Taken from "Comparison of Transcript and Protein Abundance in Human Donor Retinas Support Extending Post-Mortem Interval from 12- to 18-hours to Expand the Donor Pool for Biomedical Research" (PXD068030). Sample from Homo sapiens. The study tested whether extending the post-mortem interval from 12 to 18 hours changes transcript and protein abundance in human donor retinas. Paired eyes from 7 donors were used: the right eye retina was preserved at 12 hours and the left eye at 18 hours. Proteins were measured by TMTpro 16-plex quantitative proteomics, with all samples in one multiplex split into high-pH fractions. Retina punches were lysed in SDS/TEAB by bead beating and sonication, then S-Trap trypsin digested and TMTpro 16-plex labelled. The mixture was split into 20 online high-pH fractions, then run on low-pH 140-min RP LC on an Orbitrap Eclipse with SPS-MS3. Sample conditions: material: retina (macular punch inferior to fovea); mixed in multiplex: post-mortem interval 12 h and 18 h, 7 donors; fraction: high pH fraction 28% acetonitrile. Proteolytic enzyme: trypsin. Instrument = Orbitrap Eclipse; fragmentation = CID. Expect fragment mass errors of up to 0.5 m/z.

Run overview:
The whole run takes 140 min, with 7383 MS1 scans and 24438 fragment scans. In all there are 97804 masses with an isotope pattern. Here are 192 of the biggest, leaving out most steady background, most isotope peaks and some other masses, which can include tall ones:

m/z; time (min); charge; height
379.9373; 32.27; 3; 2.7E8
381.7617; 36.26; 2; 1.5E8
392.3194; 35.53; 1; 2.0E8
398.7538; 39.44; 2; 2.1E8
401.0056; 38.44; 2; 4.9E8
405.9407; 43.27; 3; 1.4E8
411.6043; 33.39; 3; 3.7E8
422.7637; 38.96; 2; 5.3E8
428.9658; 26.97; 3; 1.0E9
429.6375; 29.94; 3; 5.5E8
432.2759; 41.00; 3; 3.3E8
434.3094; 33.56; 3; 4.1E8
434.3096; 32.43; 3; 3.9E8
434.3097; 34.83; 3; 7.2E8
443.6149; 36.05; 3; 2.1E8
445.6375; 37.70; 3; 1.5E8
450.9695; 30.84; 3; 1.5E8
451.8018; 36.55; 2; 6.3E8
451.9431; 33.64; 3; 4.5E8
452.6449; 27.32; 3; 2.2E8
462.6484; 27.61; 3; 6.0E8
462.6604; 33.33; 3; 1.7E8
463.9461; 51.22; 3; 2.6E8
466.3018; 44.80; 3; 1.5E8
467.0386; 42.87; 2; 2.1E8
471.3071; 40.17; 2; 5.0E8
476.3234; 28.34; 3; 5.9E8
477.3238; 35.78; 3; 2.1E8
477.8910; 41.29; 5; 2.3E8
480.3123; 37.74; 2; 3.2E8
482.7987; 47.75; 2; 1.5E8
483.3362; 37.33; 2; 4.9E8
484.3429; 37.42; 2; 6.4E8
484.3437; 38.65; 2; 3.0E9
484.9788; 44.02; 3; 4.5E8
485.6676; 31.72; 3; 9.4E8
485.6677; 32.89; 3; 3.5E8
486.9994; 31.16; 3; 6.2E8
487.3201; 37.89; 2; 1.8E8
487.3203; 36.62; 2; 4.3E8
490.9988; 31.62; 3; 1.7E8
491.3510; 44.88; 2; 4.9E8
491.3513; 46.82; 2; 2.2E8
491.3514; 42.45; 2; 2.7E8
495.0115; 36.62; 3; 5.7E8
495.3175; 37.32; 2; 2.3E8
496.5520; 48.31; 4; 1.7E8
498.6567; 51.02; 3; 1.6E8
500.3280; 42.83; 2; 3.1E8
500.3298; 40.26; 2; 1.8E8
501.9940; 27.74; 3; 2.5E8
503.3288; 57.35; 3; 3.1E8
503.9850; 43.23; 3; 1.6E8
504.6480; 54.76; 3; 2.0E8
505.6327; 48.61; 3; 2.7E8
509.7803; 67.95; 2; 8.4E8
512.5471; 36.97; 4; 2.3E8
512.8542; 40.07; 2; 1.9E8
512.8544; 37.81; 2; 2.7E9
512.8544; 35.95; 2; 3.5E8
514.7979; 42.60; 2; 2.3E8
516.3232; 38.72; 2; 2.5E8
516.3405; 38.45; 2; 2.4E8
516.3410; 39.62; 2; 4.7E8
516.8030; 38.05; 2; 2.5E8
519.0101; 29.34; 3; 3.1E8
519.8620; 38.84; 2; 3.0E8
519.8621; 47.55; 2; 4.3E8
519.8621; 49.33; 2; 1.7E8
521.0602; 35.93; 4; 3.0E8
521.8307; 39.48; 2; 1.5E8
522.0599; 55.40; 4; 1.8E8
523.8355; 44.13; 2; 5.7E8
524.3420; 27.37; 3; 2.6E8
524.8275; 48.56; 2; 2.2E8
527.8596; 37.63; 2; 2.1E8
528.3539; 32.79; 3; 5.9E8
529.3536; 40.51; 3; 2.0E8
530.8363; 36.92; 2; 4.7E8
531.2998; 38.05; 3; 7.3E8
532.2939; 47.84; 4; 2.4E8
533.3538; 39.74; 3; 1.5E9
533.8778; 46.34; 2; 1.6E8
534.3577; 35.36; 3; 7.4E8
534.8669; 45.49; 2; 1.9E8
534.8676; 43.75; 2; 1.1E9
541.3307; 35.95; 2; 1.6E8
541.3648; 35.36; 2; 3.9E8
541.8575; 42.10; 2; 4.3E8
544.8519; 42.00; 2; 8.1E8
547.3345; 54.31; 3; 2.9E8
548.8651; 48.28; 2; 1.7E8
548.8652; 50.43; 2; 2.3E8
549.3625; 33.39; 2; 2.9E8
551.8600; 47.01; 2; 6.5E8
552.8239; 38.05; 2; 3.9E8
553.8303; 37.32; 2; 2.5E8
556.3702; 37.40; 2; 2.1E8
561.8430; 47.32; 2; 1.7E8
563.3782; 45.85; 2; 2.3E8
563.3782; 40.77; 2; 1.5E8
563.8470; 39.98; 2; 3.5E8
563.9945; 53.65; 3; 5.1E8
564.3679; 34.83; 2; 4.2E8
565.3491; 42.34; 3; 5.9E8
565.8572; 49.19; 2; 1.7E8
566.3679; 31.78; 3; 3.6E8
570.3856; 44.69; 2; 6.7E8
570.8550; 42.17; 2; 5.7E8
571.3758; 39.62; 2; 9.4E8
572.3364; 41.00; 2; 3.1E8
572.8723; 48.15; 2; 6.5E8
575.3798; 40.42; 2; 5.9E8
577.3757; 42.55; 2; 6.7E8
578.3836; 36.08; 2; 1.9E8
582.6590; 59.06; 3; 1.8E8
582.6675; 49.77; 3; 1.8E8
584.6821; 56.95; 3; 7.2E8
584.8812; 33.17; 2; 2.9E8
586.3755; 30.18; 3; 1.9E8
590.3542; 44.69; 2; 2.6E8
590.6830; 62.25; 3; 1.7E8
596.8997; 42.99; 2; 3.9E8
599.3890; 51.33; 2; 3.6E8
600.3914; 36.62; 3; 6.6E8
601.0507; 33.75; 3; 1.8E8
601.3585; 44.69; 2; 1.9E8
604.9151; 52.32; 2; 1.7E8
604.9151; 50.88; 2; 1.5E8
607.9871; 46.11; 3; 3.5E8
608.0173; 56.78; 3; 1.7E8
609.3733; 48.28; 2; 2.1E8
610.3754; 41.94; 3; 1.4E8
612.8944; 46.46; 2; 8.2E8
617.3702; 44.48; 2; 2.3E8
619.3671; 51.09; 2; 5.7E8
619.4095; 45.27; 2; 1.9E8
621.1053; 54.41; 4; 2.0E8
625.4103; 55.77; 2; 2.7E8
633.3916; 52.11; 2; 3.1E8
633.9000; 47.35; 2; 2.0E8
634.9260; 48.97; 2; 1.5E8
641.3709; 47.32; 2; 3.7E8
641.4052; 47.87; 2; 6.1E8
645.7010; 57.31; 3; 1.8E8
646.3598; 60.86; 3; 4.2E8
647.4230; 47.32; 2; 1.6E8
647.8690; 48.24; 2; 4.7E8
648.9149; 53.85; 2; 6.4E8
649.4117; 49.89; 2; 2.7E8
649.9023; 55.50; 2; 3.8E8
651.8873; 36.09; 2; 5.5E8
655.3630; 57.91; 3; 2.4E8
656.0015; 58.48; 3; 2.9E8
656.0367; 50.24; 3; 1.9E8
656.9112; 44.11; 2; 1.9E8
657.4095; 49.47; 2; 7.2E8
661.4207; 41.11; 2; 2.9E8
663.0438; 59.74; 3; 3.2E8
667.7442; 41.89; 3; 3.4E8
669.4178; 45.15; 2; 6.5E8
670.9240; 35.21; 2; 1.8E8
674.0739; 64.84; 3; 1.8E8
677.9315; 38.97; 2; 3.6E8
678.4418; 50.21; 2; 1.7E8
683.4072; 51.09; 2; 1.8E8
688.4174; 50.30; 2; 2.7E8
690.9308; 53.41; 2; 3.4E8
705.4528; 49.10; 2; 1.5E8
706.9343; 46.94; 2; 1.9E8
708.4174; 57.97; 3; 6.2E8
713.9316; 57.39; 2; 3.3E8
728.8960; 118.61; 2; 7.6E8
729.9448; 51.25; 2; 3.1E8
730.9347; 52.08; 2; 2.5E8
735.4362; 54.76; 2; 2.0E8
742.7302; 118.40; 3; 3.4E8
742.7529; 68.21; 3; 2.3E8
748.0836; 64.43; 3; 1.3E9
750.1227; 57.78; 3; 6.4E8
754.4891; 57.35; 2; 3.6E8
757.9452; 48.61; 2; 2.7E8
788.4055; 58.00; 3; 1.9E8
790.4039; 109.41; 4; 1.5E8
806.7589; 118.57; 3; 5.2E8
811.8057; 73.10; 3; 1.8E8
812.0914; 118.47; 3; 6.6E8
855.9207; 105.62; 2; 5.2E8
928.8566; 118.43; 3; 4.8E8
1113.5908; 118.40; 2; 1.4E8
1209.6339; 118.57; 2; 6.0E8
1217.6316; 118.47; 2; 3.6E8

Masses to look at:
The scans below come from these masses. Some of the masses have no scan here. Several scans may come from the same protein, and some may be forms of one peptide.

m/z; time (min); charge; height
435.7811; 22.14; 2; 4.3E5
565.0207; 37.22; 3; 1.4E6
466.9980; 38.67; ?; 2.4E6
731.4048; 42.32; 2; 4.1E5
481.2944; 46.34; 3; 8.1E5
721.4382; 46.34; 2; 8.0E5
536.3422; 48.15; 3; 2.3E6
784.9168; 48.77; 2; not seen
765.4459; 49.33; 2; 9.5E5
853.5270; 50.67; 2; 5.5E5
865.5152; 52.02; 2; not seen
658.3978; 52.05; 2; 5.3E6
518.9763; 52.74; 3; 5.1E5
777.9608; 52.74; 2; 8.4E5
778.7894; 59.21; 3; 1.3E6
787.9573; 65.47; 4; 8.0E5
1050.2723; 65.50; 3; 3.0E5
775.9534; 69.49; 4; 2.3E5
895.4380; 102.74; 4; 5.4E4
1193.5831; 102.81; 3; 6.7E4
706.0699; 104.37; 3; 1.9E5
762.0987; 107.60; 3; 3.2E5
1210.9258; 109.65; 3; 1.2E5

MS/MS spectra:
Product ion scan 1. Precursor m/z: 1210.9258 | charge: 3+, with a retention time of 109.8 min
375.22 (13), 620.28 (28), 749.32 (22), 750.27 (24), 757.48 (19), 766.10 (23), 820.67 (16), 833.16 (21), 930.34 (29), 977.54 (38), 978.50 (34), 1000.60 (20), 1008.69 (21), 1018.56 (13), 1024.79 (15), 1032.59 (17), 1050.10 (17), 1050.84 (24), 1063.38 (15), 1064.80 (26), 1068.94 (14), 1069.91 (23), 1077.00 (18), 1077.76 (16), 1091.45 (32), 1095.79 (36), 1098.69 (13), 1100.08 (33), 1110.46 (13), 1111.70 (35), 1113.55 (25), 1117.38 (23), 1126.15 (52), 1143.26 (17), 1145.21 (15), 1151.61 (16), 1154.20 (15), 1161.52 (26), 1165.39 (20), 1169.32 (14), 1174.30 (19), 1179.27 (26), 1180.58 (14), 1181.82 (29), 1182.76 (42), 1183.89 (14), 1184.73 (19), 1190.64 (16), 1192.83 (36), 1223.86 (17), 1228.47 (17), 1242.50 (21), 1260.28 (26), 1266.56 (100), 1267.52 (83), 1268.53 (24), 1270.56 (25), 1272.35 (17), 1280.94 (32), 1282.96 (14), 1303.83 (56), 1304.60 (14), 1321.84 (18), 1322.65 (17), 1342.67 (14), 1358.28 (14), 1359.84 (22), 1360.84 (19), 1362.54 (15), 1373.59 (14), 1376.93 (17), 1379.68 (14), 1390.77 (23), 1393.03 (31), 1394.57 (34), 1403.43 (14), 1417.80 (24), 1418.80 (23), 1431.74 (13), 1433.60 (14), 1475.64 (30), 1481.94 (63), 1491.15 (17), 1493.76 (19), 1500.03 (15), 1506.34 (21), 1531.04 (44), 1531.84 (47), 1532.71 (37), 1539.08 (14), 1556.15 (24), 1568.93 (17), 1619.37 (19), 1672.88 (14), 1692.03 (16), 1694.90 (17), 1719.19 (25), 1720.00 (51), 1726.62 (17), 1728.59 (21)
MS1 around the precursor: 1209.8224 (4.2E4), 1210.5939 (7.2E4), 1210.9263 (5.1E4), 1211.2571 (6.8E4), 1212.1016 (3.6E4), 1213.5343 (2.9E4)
What each peak is: {"375.22": "y3", "620.28": "y6", "749.32": "y7", "1266.56": "y12", "1379.68": "y13", "1050.10": "y19^2", "977.54": "b6", "1091.45": "b7", "1190.64": "b8", "1303.83": "b9", "1417.80": "b10", "1531.04": "b11", "1068.94": "b16^2", "1161.52": "y11-18", "1362.54": "y13-17", "1672.88": "b12-18", "1267.52": "y12+i", "1418.80": "b10+i"}
Hits:
* [+304.2071]-VTEMLVNVLNIC[+57.0215]SDDELISDDEAEGSTTVR selected as M+2 [0.85]
Protein: Serine/threonine-protein phosphatase 2B catalytic subunit gamma isoform (PPP3CC, P48454)

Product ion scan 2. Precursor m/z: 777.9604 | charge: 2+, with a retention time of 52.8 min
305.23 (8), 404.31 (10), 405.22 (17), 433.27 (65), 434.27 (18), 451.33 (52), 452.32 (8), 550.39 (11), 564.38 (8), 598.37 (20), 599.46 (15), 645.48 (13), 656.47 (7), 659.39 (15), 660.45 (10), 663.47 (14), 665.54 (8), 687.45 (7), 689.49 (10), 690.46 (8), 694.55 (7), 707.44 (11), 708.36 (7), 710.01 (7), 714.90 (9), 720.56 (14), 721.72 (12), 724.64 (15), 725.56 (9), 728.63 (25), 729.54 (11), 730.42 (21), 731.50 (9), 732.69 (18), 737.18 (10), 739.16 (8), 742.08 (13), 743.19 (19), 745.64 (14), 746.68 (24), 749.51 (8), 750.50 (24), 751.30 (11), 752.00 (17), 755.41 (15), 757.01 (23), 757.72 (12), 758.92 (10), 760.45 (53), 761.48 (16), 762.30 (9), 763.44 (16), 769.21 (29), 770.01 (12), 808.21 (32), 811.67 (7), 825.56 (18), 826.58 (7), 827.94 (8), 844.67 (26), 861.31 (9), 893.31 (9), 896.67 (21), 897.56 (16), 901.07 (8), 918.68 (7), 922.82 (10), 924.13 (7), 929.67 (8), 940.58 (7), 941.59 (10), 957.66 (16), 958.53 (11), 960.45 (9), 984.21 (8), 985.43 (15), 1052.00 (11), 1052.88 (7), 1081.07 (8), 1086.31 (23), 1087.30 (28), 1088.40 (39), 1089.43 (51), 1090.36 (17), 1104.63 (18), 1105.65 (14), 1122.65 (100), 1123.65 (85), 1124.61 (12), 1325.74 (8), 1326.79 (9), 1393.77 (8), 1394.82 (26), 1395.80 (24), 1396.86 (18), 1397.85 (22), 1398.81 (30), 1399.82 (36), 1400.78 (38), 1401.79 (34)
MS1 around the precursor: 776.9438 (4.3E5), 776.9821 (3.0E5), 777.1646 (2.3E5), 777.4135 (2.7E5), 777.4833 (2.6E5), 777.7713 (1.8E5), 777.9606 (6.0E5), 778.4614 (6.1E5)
What each peak is: {"451.33": "y1", "598.37": "y2", "825.56": "y5", "896.67": "y6", "1122.65": "y8", "433.27": "b1", "659.39": "b3", "730.42": "b4", "957.66": "b7", "1104.63": "b8", "694.55": "y3-17", "940.58": "b7-17", "405.22": "a1", "769.21": "precursor-18^2", "452.32": "y1+i", "731.50": "b4+i", "958.53": "b7+i", "1123.65": "y8+i"}
Hits:
* [+304.2071]-QPEAGGIFK[+304.2071] [0.98]
Protein: Regucalcin (RGN, Q15493)

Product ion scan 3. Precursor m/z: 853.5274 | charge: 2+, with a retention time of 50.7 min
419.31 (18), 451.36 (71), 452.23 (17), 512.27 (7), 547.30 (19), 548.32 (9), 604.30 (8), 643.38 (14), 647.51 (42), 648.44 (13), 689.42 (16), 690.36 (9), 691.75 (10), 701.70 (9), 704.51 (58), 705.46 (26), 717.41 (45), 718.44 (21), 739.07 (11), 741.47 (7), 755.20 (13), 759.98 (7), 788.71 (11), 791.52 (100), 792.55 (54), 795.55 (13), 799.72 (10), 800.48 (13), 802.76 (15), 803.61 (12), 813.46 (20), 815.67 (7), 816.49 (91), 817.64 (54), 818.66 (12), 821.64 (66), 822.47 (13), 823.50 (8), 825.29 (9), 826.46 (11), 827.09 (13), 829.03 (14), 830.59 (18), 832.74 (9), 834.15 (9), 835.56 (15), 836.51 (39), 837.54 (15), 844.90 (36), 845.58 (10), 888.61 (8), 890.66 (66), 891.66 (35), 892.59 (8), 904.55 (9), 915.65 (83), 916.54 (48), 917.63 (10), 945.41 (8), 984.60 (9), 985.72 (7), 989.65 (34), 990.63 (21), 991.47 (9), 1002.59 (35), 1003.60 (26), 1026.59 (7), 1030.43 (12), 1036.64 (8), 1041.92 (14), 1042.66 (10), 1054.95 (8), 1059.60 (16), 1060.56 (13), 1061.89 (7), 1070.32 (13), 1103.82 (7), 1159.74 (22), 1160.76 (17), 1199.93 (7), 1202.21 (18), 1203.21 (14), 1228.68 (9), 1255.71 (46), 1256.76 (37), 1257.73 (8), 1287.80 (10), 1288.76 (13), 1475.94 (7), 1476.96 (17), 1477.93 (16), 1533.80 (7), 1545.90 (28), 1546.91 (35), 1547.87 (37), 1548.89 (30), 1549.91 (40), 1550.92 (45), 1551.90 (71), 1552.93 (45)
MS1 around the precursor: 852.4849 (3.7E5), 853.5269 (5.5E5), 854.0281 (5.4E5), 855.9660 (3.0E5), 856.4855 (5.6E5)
What each peak is: {"451.36": "y1", "647.51": "y3", "704.51": "y4", "791.52": "y5", "890.66": "y6", "989.65": "y7", "1159.74": "y9", "1287.80": "y10", "419.31": "b1", "547.30": "b2", "604.30": "b3", "717.41": "b4", "816.49": "b5", "915.65": "b6", "1002.59": "b7", "1059.60": "b8", "1255.71": "b10", "984.60": "b7-18", "1042.66": "b8-17", "689.42": "a4", "844.90": "precursor-18^2", "452.23": "y1+i", "548.32": "b2+i", "648.44": "y3+i", "705.46": "y4+i", "718.44": "b4+i", "792.55": "y5+i", "817.64": "b5+i", "891.66": "y6+i", "916.54": "b6+i", "990.63": "y7+i", "1003.60": "b7+i", "1060.56": "b8+i", "1160.76": "y9+i", "1256.76": "b10+i"}
Hits:
* [+304.2071]-NQGLVVSGPVK[+304.2071] [0.99]
Protein: Microtubule-associated protein 6 (MAP6, Q96JE9)

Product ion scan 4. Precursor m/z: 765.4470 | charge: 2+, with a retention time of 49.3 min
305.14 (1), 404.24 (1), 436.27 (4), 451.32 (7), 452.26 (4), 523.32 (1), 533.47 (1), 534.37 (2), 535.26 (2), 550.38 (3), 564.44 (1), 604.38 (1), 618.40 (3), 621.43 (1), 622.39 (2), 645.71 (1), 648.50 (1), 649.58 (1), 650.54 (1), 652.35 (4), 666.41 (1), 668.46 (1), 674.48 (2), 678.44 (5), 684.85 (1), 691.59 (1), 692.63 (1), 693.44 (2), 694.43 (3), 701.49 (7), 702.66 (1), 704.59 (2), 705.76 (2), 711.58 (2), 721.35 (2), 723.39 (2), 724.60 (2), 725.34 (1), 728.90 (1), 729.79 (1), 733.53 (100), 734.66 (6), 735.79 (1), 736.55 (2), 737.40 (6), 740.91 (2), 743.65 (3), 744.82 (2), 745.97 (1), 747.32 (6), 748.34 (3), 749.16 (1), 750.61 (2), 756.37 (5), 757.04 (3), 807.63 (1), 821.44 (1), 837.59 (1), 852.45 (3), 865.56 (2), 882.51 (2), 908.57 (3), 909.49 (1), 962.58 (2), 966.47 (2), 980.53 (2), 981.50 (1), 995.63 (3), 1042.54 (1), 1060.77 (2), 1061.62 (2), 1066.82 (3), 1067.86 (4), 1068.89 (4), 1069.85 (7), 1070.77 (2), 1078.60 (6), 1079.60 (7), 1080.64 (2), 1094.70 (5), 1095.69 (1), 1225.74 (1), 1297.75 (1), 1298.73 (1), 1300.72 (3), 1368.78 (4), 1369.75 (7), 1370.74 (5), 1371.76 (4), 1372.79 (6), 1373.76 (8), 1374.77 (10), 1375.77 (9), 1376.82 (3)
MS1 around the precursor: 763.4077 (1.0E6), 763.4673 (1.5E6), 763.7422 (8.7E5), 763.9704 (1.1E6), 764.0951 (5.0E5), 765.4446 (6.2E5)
What each peak is: {"451.32": "y1", "678.44": "y4", "908.57": "y6", "1094.70": "y8", "436.27": "b1", "622.39": "b3", "852.45": "b5", "966.47": "b7", "1079.60": "b8", "1080.64": "b8+i", "1095.69": "y8+i"}
Hits:
* [+304.2071]-MSVTEGGIK[+304.2071] [0.90]
Protein: DNA-directed RNA polymerase II subunit RPB1 (POLR2A, P24928)

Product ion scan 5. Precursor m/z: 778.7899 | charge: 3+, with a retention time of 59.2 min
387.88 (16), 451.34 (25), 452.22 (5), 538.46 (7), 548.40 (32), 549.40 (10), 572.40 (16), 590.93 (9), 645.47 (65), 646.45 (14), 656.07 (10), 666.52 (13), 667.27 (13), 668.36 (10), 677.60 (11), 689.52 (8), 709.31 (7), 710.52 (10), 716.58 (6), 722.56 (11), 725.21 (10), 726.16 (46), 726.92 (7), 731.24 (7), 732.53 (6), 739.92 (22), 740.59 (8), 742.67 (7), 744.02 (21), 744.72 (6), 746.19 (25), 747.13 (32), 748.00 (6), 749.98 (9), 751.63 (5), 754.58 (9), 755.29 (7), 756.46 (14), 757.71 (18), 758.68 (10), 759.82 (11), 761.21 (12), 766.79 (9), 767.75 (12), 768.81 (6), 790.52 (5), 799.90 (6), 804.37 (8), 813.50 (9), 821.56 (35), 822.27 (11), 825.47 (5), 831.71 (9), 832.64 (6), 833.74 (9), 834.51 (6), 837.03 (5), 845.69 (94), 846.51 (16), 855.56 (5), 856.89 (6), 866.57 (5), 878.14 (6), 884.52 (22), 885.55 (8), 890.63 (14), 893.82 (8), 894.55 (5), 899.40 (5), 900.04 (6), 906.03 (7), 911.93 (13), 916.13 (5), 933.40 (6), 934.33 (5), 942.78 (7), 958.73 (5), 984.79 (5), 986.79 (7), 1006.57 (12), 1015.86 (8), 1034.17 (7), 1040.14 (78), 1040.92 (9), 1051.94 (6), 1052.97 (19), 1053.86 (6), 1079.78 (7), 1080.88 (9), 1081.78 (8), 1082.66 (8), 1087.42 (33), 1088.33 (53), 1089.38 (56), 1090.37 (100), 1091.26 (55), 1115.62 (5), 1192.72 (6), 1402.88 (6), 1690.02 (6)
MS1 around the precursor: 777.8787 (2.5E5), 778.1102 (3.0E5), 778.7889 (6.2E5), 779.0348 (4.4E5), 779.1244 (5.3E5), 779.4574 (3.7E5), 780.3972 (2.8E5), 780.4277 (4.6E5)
What each peak is: {"451.34": "y1", "548.40": "y2", "645.47": "y3", "387.88": "y4^2", "677.60": "y6^2", "726.16": "y7^2", "790.52": "y8^2", "755.29": "b4", "884.52": "b5", "1690.02": "b9", "845.69": "b9^2", "942.78": "b11^2", "756.46": "y4-18", "866.57": "b5-18", "452.22": "y1+i", "549.40": "y2+i", "646.45": "y3+i", "885.55": "b5+i"}
Hits:
* [+304.2071]-SLYSEPFK[+304.2071]EPPK[+304.2071] [0.99]
Protein: Microtubule-associated protein 6 (MAP6, Q96JE9)

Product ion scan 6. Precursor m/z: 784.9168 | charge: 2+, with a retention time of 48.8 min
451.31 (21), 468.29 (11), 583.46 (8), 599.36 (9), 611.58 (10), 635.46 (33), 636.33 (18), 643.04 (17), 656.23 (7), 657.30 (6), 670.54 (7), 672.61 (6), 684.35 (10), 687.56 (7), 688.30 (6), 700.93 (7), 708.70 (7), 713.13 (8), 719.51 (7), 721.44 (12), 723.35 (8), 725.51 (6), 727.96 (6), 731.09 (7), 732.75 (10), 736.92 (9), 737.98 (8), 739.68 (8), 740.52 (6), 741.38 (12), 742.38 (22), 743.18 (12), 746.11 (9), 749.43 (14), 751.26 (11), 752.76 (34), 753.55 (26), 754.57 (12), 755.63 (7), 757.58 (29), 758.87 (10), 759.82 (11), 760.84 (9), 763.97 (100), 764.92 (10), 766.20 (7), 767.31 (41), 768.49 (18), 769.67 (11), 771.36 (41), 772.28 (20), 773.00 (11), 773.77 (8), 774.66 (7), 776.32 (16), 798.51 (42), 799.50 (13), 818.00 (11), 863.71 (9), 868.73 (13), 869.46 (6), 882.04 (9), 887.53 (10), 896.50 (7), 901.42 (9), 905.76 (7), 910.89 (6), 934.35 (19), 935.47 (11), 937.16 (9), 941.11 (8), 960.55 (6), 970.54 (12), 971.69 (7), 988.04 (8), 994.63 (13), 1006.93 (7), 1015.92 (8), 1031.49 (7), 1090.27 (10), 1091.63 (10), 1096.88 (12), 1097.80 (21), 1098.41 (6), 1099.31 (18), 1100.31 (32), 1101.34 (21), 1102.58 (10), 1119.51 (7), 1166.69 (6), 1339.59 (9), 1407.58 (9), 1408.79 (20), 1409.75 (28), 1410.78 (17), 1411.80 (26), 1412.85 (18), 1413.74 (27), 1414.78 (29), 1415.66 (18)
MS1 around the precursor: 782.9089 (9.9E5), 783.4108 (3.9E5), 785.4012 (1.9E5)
What each peak is: {"451.31": "y1", "635.46": "y3", "798.51": "y4", "970.54": "y6", "468.29": "b1", "599.36": "b2", "656.23": "b3", "771.36": "b4", "934.35": "b5", "1031.49": "b6", "896.50": "y5-17", "772.28": "b4+i", "799.50": "y4+i", "935.47": "b5+i", "971.69": "y6+i"}
Hits:
* [+304.2071]-YMGDYPSK[+304.2071] [0.99]
Protein: Unconventional myosin-VIIa (MYO7A, Q13402)

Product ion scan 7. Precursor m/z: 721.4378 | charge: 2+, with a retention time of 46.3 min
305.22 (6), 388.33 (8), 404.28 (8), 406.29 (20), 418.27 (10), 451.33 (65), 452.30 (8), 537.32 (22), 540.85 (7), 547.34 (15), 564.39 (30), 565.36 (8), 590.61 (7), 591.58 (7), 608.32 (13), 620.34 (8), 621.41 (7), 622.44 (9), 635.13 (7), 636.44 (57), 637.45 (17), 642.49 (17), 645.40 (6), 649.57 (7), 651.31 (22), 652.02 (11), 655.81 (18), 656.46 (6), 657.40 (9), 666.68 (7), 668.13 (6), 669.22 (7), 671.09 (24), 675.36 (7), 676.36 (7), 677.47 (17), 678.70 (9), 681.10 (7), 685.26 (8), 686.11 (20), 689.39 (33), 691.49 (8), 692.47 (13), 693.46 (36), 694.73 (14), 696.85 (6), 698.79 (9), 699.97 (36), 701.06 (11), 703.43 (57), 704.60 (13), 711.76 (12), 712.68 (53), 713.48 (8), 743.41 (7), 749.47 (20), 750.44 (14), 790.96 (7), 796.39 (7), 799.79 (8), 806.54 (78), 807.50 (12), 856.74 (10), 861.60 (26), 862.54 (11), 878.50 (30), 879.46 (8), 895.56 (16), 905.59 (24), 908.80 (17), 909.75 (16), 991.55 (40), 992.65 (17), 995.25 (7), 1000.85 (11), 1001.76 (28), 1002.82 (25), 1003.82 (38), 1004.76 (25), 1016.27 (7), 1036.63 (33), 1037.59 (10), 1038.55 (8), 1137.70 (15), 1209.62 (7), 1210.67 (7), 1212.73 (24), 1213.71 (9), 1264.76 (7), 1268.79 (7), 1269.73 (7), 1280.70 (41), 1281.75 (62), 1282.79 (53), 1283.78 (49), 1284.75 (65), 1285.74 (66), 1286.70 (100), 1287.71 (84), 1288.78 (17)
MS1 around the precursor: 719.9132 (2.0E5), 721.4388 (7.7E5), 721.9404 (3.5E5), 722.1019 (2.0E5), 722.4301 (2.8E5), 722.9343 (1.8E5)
What each peak is: {"451.33": "y1", "564.39": "y2", "692.47": "y3", "749.47": "y4", "806.54": "y5", "905.59": "y6", "1036.63": "y7", "406.29": "b1", "537.32": "b2", "636.44": "b3", "693.46": "b4", "878.50": "b6", "991.55": "b7", "608.32": "a3", "712.68": "precursor-18^2", "452.30": "y1+i", "565.36": "y2+i", "637.45": "b3+i", "807.50": "y5+i", "879.46": "b6+i", "992.65": "b7+i", "1037.59": "y7+i"}
Hits:
* [+304.2071]-TMVGGQLK[+304.2071] [0.99]
Protein: Complexin-3 (CPLX3, Q8WVH0)

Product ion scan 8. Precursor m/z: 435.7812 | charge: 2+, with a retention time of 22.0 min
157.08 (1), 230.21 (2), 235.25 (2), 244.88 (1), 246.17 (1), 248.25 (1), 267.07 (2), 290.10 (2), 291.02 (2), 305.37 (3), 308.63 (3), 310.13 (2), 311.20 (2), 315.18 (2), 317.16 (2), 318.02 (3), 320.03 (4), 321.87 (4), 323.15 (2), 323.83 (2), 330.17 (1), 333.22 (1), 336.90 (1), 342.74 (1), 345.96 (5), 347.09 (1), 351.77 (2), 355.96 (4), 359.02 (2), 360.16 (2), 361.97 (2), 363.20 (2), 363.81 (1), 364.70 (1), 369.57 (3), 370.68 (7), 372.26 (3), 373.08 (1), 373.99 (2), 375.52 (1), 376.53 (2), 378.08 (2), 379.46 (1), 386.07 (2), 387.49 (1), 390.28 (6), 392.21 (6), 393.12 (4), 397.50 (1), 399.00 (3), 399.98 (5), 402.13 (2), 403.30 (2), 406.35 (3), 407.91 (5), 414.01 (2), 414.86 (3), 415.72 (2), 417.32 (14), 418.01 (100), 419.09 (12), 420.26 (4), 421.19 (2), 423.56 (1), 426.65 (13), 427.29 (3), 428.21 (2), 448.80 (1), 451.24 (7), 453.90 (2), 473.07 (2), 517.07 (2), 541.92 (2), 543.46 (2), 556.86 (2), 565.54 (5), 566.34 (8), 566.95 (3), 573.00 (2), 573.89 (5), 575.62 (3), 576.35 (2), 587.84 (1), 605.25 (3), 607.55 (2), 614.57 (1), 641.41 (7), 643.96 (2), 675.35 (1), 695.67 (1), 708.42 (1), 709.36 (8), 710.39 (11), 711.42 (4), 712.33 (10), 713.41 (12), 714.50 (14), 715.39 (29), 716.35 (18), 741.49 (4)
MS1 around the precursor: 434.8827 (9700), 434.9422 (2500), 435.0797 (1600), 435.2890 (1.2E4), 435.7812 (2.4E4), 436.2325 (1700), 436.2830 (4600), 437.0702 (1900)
What each peak is: -
Hits: no confident match

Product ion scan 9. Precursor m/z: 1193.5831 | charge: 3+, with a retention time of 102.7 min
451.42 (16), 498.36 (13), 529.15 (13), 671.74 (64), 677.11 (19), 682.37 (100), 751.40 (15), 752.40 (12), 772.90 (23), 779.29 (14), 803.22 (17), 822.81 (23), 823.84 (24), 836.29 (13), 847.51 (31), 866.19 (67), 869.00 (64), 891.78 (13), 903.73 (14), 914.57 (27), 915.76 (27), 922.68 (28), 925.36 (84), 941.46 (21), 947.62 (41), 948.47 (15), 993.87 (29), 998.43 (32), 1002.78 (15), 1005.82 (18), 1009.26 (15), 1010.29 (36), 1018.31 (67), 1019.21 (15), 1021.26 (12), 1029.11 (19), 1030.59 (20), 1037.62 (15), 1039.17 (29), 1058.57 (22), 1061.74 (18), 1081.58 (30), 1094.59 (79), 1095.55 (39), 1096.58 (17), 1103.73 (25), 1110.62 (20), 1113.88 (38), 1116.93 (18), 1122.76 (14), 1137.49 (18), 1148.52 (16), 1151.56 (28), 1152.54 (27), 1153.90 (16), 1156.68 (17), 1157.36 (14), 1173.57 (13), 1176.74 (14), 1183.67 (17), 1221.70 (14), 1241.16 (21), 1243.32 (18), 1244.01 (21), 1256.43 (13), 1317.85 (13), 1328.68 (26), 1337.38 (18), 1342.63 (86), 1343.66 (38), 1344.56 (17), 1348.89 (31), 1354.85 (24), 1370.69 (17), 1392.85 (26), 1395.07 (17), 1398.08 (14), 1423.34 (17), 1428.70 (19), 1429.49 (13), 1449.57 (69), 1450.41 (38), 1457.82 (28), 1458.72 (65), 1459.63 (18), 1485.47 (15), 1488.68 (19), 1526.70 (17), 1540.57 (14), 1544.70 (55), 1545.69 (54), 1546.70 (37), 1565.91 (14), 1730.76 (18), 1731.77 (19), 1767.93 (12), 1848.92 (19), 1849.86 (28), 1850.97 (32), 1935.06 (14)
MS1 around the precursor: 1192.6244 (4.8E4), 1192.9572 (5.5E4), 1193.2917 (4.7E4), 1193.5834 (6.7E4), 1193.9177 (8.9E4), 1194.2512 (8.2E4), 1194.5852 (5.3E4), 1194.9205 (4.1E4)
What each peak is: {"451.42": "y1", "751.40": "y4", "914.57": "y5", "1342.63": "y9", "671.74": "y9^2", "1544.70": "y11", "772.90": "y11^2", "1730.76": "y12", "866.19": "y12^2", "922.68": "y13^2", "1243.32": "y19^2", "1449.57": "y23^2", "682.37": "b3", "947.62": "b6", "1094.59": "b7", "1151.56": "b8", "1848.92": "b14", "925.36": "b14^2", "1018.31": "b15^2", "1061.74": "b16^2", "1526.70": "y11-18", "1009.26": "b15-18^2", "948.47": "b6+i", "1095.55": "b7+i", "1343.66": "y9+i", "1545.69": "y11+i", "1731.77": "y12+i"}
Hits:
* [+304.2071]-FTEPPAFGPVC[+57.0215]DLLWSDPSEDYGNEK[+304.2071] [0.99]
Protein: Serine/threonine-protein phosphatase 2B catalytic subunit gamma isoform (PPP3CC, P48454)

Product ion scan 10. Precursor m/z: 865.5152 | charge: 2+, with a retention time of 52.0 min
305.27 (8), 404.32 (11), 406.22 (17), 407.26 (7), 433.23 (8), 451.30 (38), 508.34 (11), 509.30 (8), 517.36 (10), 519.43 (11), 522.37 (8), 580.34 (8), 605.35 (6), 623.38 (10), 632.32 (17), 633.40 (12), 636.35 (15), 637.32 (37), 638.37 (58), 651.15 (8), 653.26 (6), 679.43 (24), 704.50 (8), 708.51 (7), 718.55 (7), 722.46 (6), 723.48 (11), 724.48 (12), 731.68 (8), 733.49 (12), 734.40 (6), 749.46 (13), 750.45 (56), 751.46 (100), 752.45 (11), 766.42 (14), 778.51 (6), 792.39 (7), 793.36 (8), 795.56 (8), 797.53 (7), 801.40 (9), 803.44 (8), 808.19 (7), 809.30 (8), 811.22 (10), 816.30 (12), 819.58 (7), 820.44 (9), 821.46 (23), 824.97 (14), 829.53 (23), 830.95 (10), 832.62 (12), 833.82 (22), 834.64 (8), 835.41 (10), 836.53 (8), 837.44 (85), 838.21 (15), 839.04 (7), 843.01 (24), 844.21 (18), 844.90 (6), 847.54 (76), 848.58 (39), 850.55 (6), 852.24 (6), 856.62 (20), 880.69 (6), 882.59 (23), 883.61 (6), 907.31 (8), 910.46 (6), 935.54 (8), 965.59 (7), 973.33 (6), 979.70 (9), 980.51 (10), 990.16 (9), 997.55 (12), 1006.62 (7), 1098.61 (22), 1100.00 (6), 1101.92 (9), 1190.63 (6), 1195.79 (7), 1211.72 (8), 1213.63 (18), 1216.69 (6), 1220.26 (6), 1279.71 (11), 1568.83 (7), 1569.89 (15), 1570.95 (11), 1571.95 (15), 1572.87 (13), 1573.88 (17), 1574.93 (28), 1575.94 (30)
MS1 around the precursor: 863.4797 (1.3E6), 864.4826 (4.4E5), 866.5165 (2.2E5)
What each peak is: {"451.30": "y1", "522.37": "y2", "623.38": "y3", "724.48": "y4", "795.56": "y5", "882.59": "y6", "997.55": "y7", "1098.61": "y8", "1211.72": "y9", "406.22": "b1", "519.43": "b2", "632.32": "b3", "733.49": "b4", "935.54": "b6", "1006.62": "b7", "1279.71": "b10", "605.35": "y3-18", "778.51": "y5-17", "980.51": "y7-17", "1190.63": "b9-18", "856.62": "precursor-18^2", "734.40": "b4+i", "883.61": "y6+i"}
Hits:
* [+304.2071]-TLLTDSATTAK[+304.2071] [0.99]
Protein: Unconventional myosin-VIIa (MYO7A, Q13402)

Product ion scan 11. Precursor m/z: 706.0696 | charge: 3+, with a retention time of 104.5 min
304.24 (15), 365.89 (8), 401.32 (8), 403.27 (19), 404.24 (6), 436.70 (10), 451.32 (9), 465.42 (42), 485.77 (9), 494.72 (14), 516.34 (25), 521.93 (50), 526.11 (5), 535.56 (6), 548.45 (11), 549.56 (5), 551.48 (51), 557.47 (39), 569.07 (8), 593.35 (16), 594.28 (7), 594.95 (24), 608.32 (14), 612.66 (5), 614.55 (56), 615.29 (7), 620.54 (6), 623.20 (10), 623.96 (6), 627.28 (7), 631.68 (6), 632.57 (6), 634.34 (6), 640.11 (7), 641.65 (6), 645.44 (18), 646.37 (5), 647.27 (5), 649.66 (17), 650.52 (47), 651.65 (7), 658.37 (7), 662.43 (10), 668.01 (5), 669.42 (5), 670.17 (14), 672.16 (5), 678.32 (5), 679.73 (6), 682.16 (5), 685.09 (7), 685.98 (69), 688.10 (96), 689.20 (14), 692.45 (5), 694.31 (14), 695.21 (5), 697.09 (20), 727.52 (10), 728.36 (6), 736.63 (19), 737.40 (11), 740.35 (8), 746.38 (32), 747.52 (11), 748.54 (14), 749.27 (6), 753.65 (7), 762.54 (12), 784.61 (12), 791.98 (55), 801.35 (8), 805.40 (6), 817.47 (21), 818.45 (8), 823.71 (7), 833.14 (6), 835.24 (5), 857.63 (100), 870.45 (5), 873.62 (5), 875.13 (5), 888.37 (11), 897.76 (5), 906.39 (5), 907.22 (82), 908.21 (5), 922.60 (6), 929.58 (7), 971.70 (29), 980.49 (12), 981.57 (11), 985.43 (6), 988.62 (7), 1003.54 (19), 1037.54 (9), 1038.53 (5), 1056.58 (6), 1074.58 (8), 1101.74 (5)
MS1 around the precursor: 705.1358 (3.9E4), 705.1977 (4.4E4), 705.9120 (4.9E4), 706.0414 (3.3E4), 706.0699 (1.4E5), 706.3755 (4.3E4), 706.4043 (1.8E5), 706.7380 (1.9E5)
What each peak is: {"304.24": "y2", "403.27": "y3", "516.34": "y4", "645.44": "y5", "746.38": "y6", "817.47": "y7", "888.37": "y8", "1003.54": "y9", "1074.58": "y10", "623.20": "y12^2", "658.37": "y13^2", "929.58": "b8", "465.42": "b8^2", "521.93": "b9^2", "557.47": "b10^2", "650.52": "b12^2", "685.98": "b13^2", "736.63": "b14^2", "857.63": "b16^2", "907.22": "b17^2", "971.70": "b18^2", "548.45": "b10-18^2", "727.52": "b14-18^2", "791.98": "b15-18^2", "404.24": "y3+i", "646.37": "y5+i", "747.52": "y6+i", "818.45": "y7+i"}
Hits:
* [+304.2071]-GALLAAAGLADAATEIVER [0.99]
Protein: Vacuolar protein sorting-associated protein 51 homolog (VPS51, Q9UID3)

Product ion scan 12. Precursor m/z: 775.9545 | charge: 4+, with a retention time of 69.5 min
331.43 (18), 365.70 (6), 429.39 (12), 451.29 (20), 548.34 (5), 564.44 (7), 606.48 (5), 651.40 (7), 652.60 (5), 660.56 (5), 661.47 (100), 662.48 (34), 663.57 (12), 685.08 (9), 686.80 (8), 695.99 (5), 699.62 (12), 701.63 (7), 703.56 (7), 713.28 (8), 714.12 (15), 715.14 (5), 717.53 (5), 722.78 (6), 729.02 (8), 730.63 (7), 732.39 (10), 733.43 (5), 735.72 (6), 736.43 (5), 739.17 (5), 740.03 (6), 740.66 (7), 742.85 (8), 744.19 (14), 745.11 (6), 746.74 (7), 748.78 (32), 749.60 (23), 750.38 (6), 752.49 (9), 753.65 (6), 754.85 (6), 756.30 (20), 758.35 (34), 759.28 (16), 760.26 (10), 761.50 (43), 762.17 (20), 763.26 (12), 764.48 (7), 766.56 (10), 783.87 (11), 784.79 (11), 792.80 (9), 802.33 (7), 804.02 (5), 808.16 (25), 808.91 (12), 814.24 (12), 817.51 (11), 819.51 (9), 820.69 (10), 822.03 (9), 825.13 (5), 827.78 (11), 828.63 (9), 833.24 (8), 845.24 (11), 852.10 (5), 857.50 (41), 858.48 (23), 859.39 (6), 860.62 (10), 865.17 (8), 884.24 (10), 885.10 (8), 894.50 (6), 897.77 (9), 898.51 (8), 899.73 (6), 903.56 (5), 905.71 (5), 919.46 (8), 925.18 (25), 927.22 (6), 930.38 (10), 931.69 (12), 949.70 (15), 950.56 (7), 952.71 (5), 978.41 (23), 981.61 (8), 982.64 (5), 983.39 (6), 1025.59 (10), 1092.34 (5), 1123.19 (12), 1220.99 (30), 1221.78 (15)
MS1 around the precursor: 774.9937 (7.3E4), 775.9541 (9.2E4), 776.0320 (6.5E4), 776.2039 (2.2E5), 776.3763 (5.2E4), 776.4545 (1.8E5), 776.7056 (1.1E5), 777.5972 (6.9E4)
What each peak is: {"451.29": "y1", "564.44": "y2", "661.47": "y3", "331.43": "y3^2", "732.39": "y4", "819.51": "y5", "748.78": "y16^3", "548.34": "b3", "758.35": "b5", "857.50": "b6", "1025.59": "b8", "827.78": "b11^2", "949.70": "b13^2", "978.41": "b14^2", "1220.99": "b19^2", "662.48": "y3+i", "733.43": "y4+i", "759.28": "b5+i", "858.48": "b6+i"}
Hits:
* [+304.2071]-GEGPIVPAPVK[+304.2071]DEGPMVSAPIK[+304.2071] [0.99]
Protein: Microtubule-associated protein 6 (MAP6, Q96JE9)

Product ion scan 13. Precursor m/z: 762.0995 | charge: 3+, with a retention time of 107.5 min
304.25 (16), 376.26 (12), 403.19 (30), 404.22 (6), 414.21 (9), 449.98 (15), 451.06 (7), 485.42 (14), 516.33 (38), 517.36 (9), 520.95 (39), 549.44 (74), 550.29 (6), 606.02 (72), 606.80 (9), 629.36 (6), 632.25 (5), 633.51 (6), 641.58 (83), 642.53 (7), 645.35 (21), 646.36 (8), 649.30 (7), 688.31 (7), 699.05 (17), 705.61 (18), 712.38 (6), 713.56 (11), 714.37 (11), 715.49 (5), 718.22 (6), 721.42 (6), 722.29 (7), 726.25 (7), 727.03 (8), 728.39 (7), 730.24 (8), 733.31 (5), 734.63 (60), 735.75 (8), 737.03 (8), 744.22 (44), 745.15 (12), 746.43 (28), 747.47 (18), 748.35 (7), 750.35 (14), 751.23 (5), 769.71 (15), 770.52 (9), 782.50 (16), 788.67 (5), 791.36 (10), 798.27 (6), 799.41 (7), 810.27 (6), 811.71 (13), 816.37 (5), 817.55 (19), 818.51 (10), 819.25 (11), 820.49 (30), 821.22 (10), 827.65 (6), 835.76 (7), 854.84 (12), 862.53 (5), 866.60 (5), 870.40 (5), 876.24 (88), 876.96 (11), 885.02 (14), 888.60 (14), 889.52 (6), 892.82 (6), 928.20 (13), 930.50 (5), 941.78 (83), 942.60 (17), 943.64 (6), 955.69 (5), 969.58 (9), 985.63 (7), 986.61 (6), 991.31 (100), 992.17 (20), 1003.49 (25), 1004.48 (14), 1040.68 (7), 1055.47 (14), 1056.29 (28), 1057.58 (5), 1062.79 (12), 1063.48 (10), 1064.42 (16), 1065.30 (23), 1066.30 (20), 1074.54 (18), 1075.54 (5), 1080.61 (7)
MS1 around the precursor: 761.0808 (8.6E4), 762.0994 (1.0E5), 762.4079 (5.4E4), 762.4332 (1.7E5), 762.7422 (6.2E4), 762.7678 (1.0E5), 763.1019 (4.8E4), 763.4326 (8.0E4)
Compared with scan 11, this peptide measures about 168.09 Da heavier. The peaks in common include that scan's y3, y4, y5, y6, y7, y8, y9 and y10. Moved by the same mass, divided by the ion's charge: that scan's b8^2 to 549.44 (b10^2 here), b9^2 to 606.02 (b11^2 here), b10^2 to 641.58 (b12^2 here), b12^2 to 734.63 (b14^2 here), b14^2 to 820.49 (b16^2 here).
What each peak is: {"304.25": "y2", "403.19": "y3", "516.33": "y4", "645.35": "y5", "746.43": "y6", "817.55": "y7", "888.60": "y8", "1003.49": "y9", "1074.54": "y10", "376.26": "b1", "714.37": "b5", "827.65": "b6", "969.58": "b8", "1040.68": "b9", "520.95": "b9^2", "549.44": "b10^2", "606.02": "b11^2", "641.58": "b12^2", "699.05": "b13^2", "734.63": "b14^2", "820.49": "b16^2", "885.02": "b17^2", "941.78": "b18^2", "991.31": "b19^2", "728.39": "y6-18", "799.41": "y7-18", "876.24": "b17-18^2", "404.22": "y3+i", "517.36": "y4+i", "646.36": "y5+i", "715.49": "b5+i", "818.51": "y7+i", "889.52": "y8+i", "1004.48": "y9+i", "1075.54": "y10+i"}
Hits:
* [+304.2071]-APGALLAAAGLADAATEIVER [0.90]
Protein: Vacuolar protein sorting-associated protein 51 homolog (VPS51, Q9UID3)

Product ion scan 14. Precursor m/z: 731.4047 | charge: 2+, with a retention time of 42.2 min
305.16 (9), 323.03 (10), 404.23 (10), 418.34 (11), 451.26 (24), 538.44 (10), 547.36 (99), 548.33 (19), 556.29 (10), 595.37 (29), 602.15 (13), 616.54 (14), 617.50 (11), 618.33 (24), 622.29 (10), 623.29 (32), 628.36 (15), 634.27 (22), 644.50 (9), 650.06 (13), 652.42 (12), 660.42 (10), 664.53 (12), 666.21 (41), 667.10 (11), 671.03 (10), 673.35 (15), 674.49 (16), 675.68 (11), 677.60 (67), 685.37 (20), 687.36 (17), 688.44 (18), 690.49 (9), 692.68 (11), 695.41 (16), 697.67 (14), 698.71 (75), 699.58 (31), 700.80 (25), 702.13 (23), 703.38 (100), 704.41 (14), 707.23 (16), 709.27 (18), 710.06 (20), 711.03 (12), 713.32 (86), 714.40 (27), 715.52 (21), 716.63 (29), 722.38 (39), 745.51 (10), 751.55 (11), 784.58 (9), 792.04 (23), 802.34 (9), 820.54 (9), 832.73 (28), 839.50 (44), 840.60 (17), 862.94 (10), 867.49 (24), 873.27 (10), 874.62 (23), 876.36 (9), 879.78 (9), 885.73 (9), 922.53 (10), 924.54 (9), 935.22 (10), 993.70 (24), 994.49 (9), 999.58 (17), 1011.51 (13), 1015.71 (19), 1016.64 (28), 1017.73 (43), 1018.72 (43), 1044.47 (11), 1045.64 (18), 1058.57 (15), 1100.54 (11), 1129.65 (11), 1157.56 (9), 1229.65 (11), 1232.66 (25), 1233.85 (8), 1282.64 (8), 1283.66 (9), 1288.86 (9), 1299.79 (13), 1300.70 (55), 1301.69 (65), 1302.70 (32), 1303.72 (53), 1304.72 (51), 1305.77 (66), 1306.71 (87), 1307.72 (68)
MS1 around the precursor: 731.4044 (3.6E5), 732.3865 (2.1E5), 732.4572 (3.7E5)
What each peak is: {"451.26": "y1", "538.44": "y2", "839.50": "y5", "999.58": "y6", "1100.54": "y7", "623.29": "b3", "867.49": "b5", "924.54": "b6", "1011.51": "b7", "595.37": "y3 or a3", "722.38": "precursor-18^2", "840.60": "y5+i"}
Hits:
* [+304.2071]-GTC[+57.0215]PFGSK[+304.2071] [0.90]
Protein: E3 ubiquitin-protein ligase makorin-2 (MKRN2, Q9H000)

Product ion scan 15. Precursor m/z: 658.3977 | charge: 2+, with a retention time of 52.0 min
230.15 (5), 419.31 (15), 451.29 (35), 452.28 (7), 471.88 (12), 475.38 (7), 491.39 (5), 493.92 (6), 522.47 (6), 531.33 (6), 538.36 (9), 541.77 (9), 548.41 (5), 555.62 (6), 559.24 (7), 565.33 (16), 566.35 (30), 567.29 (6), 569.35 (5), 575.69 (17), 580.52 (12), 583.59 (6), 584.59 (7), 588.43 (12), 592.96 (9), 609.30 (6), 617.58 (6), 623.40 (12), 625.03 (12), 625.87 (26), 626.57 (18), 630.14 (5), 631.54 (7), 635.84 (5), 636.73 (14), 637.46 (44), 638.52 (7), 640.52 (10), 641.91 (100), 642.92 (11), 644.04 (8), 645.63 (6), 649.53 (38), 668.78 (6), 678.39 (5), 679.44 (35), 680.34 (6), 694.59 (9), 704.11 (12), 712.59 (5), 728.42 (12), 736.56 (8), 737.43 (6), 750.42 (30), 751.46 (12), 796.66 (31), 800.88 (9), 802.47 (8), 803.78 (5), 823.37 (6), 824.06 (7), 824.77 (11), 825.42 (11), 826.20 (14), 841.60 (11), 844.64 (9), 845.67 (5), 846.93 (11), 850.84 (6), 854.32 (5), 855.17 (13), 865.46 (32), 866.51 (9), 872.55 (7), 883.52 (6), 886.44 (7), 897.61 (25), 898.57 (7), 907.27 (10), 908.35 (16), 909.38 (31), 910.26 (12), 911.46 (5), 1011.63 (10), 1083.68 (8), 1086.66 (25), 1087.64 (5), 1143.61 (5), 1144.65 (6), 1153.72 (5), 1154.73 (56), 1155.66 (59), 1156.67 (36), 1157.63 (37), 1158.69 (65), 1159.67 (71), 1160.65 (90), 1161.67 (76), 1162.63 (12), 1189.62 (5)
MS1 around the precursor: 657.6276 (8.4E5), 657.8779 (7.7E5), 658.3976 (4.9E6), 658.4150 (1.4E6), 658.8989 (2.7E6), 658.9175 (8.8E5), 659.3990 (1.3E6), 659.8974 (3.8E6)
What each peak is: {"451.29": "y1", "566.35": "y2", "679.44": "y3", "736.56": "y4", "637.46": "b4", "750.42": "b5", "865.46": "b6", "548.41": "y2-18", "491.39": "b2-18", "649.53": "precursor-18^2", "452.28": "y1+i", "567.29": "y2+i", "638.52": "b4+i", "680.34": "y3+i", "751.46": "b5+i", "866.51": "b6+i"}
Hits:
* [+304.2071]-GFAGLDK[+304.2071] [0.85]
Protein: Transport and Golgi organization protein 6 homolog (TANGO6, Q9C0B7)

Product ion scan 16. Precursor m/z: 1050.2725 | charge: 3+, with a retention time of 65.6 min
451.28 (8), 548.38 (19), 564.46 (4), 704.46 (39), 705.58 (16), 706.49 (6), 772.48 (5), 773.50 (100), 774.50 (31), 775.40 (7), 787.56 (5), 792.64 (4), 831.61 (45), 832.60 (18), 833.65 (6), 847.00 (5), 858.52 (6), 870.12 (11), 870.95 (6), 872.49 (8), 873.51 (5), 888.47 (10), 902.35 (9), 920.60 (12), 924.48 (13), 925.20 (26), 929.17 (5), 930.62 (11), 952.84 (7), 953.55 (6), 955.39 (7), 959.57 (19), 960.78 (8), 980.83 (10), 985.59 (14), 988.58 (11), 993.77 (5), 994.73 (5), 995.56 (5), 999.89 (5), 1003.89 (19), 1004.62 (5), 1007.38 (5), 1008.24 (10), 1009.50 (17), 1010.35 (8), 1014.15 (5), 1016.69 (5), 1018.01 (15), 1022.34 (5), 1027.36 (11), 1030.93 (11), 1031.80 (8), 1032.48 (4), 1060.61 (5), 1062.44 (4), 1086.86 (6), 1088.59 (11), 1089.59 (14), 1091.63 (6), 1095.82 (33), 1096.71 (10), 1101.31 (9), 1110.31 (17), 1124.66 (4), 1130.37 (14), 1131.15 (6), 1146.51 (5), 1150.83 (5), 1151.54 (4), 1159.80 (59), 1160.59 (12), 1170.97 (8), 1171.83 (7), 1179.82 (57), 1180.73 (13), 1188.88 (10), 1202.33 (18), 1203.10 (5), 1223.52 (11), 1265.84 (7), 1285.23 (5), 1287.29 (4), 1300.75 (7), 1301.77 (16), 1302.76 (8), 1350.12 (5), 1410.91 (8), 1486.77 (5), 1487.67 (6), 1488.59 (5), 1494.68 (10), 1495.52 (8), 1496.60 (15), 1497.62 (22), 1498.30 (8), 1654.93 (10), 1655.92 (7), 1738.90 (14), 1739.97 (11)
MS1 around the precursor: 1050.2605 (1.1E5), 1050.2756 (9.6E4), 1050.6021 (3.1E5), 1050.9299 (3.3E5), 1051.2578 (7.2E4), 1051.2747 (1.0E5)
What each peak is: {"451.28": "y1", "564.46": "y2", "831.61": "y5", "930.62": "y6", "1301.77": "y10", "925.20": "y12^2", "1030.93": "y14^2", "1095.82": "y15^2", "787.56": "b5", "858.52": "b6", "959.57": "b7", "1088.59": "b8", "1300.75": "b10", "924.48": "b12^2", "988.58": "b13^2", "1110.31": "b16^2", "1159.80": "b17^2", "1008.24": "b14-18^2", "1101.31": "b16-18^2", "832.60": "y5+i", "1302.76": "y10+i"}
Hits:
* [+304.2071]-TQGPVATEPDK[+304.2071]DQGSVVPGLLK[+304.2071] [0.99]
Protein: Microtubule-associated protein 6 (MAP6, Q96JE9)

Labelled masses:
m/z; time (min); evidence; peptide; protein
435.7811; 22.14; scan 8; not assigned; -
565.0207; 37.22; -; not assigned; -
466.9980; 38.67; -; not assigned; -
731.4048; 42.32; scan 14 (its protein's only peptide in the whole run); [+304.2071]-GTC[+57.0215]PFGSK[+304.2071]; MKRN2 (rests on one peptide)
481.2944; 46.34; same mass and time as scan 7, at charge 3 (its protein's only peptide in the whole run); [+304.2071]-TMVGGQLK[+304.2071]; CPLX3 (rests on one peptide)
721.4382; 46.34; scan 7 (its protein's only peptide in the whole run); [+304.2071]-TMVGGQLK[+304.2071]; CPLX3 (rests on one peptide)
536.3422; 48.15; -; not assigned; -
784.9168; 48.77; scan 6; [+304.2071]-YMGDYPSK[+304.2071]; MYO7A
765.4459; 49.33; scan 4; [+304.2071]-MSVTEGGIK[+304.2071]; POLR2A
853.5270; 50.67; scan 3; [+304.2071]-NQGLVVSGPVK[+304.2071]; MAP6
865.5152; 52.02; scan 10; [+304.2071]-TLLTDSATTAK[+304.2071]; MYO7A
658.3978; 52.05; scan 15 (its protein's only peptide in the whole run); [+304.2071]-GFAGLDK[+304.2071]; TANGO6 (rests on one peptide)
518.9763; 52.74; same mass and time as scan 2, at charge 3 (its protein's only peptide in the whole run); [+304.2071]-QPEAGGIFK[+304.2071]; RGN (rests on one peptide)
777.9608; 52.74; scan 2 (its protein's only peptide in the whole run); [+304.2071]-QPEAGGIFK[+304.2071]; RGN (rests on one peptide)
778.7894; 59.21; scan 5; [+304.2071]-SLYSEPFK[+304.2071]EPPK[+304.2071]; MAP6
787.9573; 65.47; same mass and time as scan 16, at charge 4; [+304.2071]-TQGPVATEPDK[+304.2071]DQGSVVPGLLK[+304.2071]; MAP6
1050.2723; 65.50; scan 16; [+304.2071]-TQGPVATEPDK[+304.2071]DQGSVVPGLLK[+304.2071]; MAP6
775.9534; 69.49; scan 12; [+304.2071]-GEGPIVPAPVK[+304.2071]DEGPMVSAPIK[+304.2071]; MAP6
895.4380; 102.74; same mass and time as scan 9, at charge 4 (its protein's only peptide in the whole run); [+304.2071]-FTEPPAFGPVC[+57.0215]DLLWSDPSEDYGNEK[+304.2071]; PPP3CC (rests on one peptide)
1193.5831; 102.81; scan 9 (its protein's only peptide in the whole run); [+304.2071]-FTEPPAFGPVC[+57.0215]DLLWSDPSEDYGNEK[+304.2071]; PPP3CC (rests on one peptide)
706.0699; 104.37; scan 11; [+304.2071]-GALLAAAGLADAATEIVER; VPS51
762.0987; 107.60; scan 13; [+304.2071]-APGALLAAAGLADAATEIVER; VPS51
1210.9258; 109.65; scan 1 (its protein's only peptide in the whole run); [+304.2071]-VTEMLVNVLNIC[+57.0215]SDDELISDDEAEGSTTVR selected as M+2; PPP3CC (rests on one peptide)

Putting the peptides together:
- Scans 1 and 9: 2 peptides of Serine/threonine-protein phosphatase 2B catalytic subunit gamma isoform (PPP3CC, P48454). These scans cover residues 214-239 and 357-386 of its 512 residues.
- Scans 3, 5, 12 and 16: 4 peptides of Microtubule-associated protein 6 (MAP6, Q96JE9). These scans cover residues 362-373, 451-472, 616-637 and 671-681 of its 813 residues.
- Scans 6 and 10: 2 peptides of Unconventional myosin-VIIa (MYO7A, Q13402). These scans cover residues 1271-1281 and 1780-1787 of its 2215 residues.
- Scans 11 and 13: 2 peptides of Vacuolar protein sorting-associated protein 51 homolog (VPS51, Q9UID3). These scans cover residues 381-401 of its 782 residues.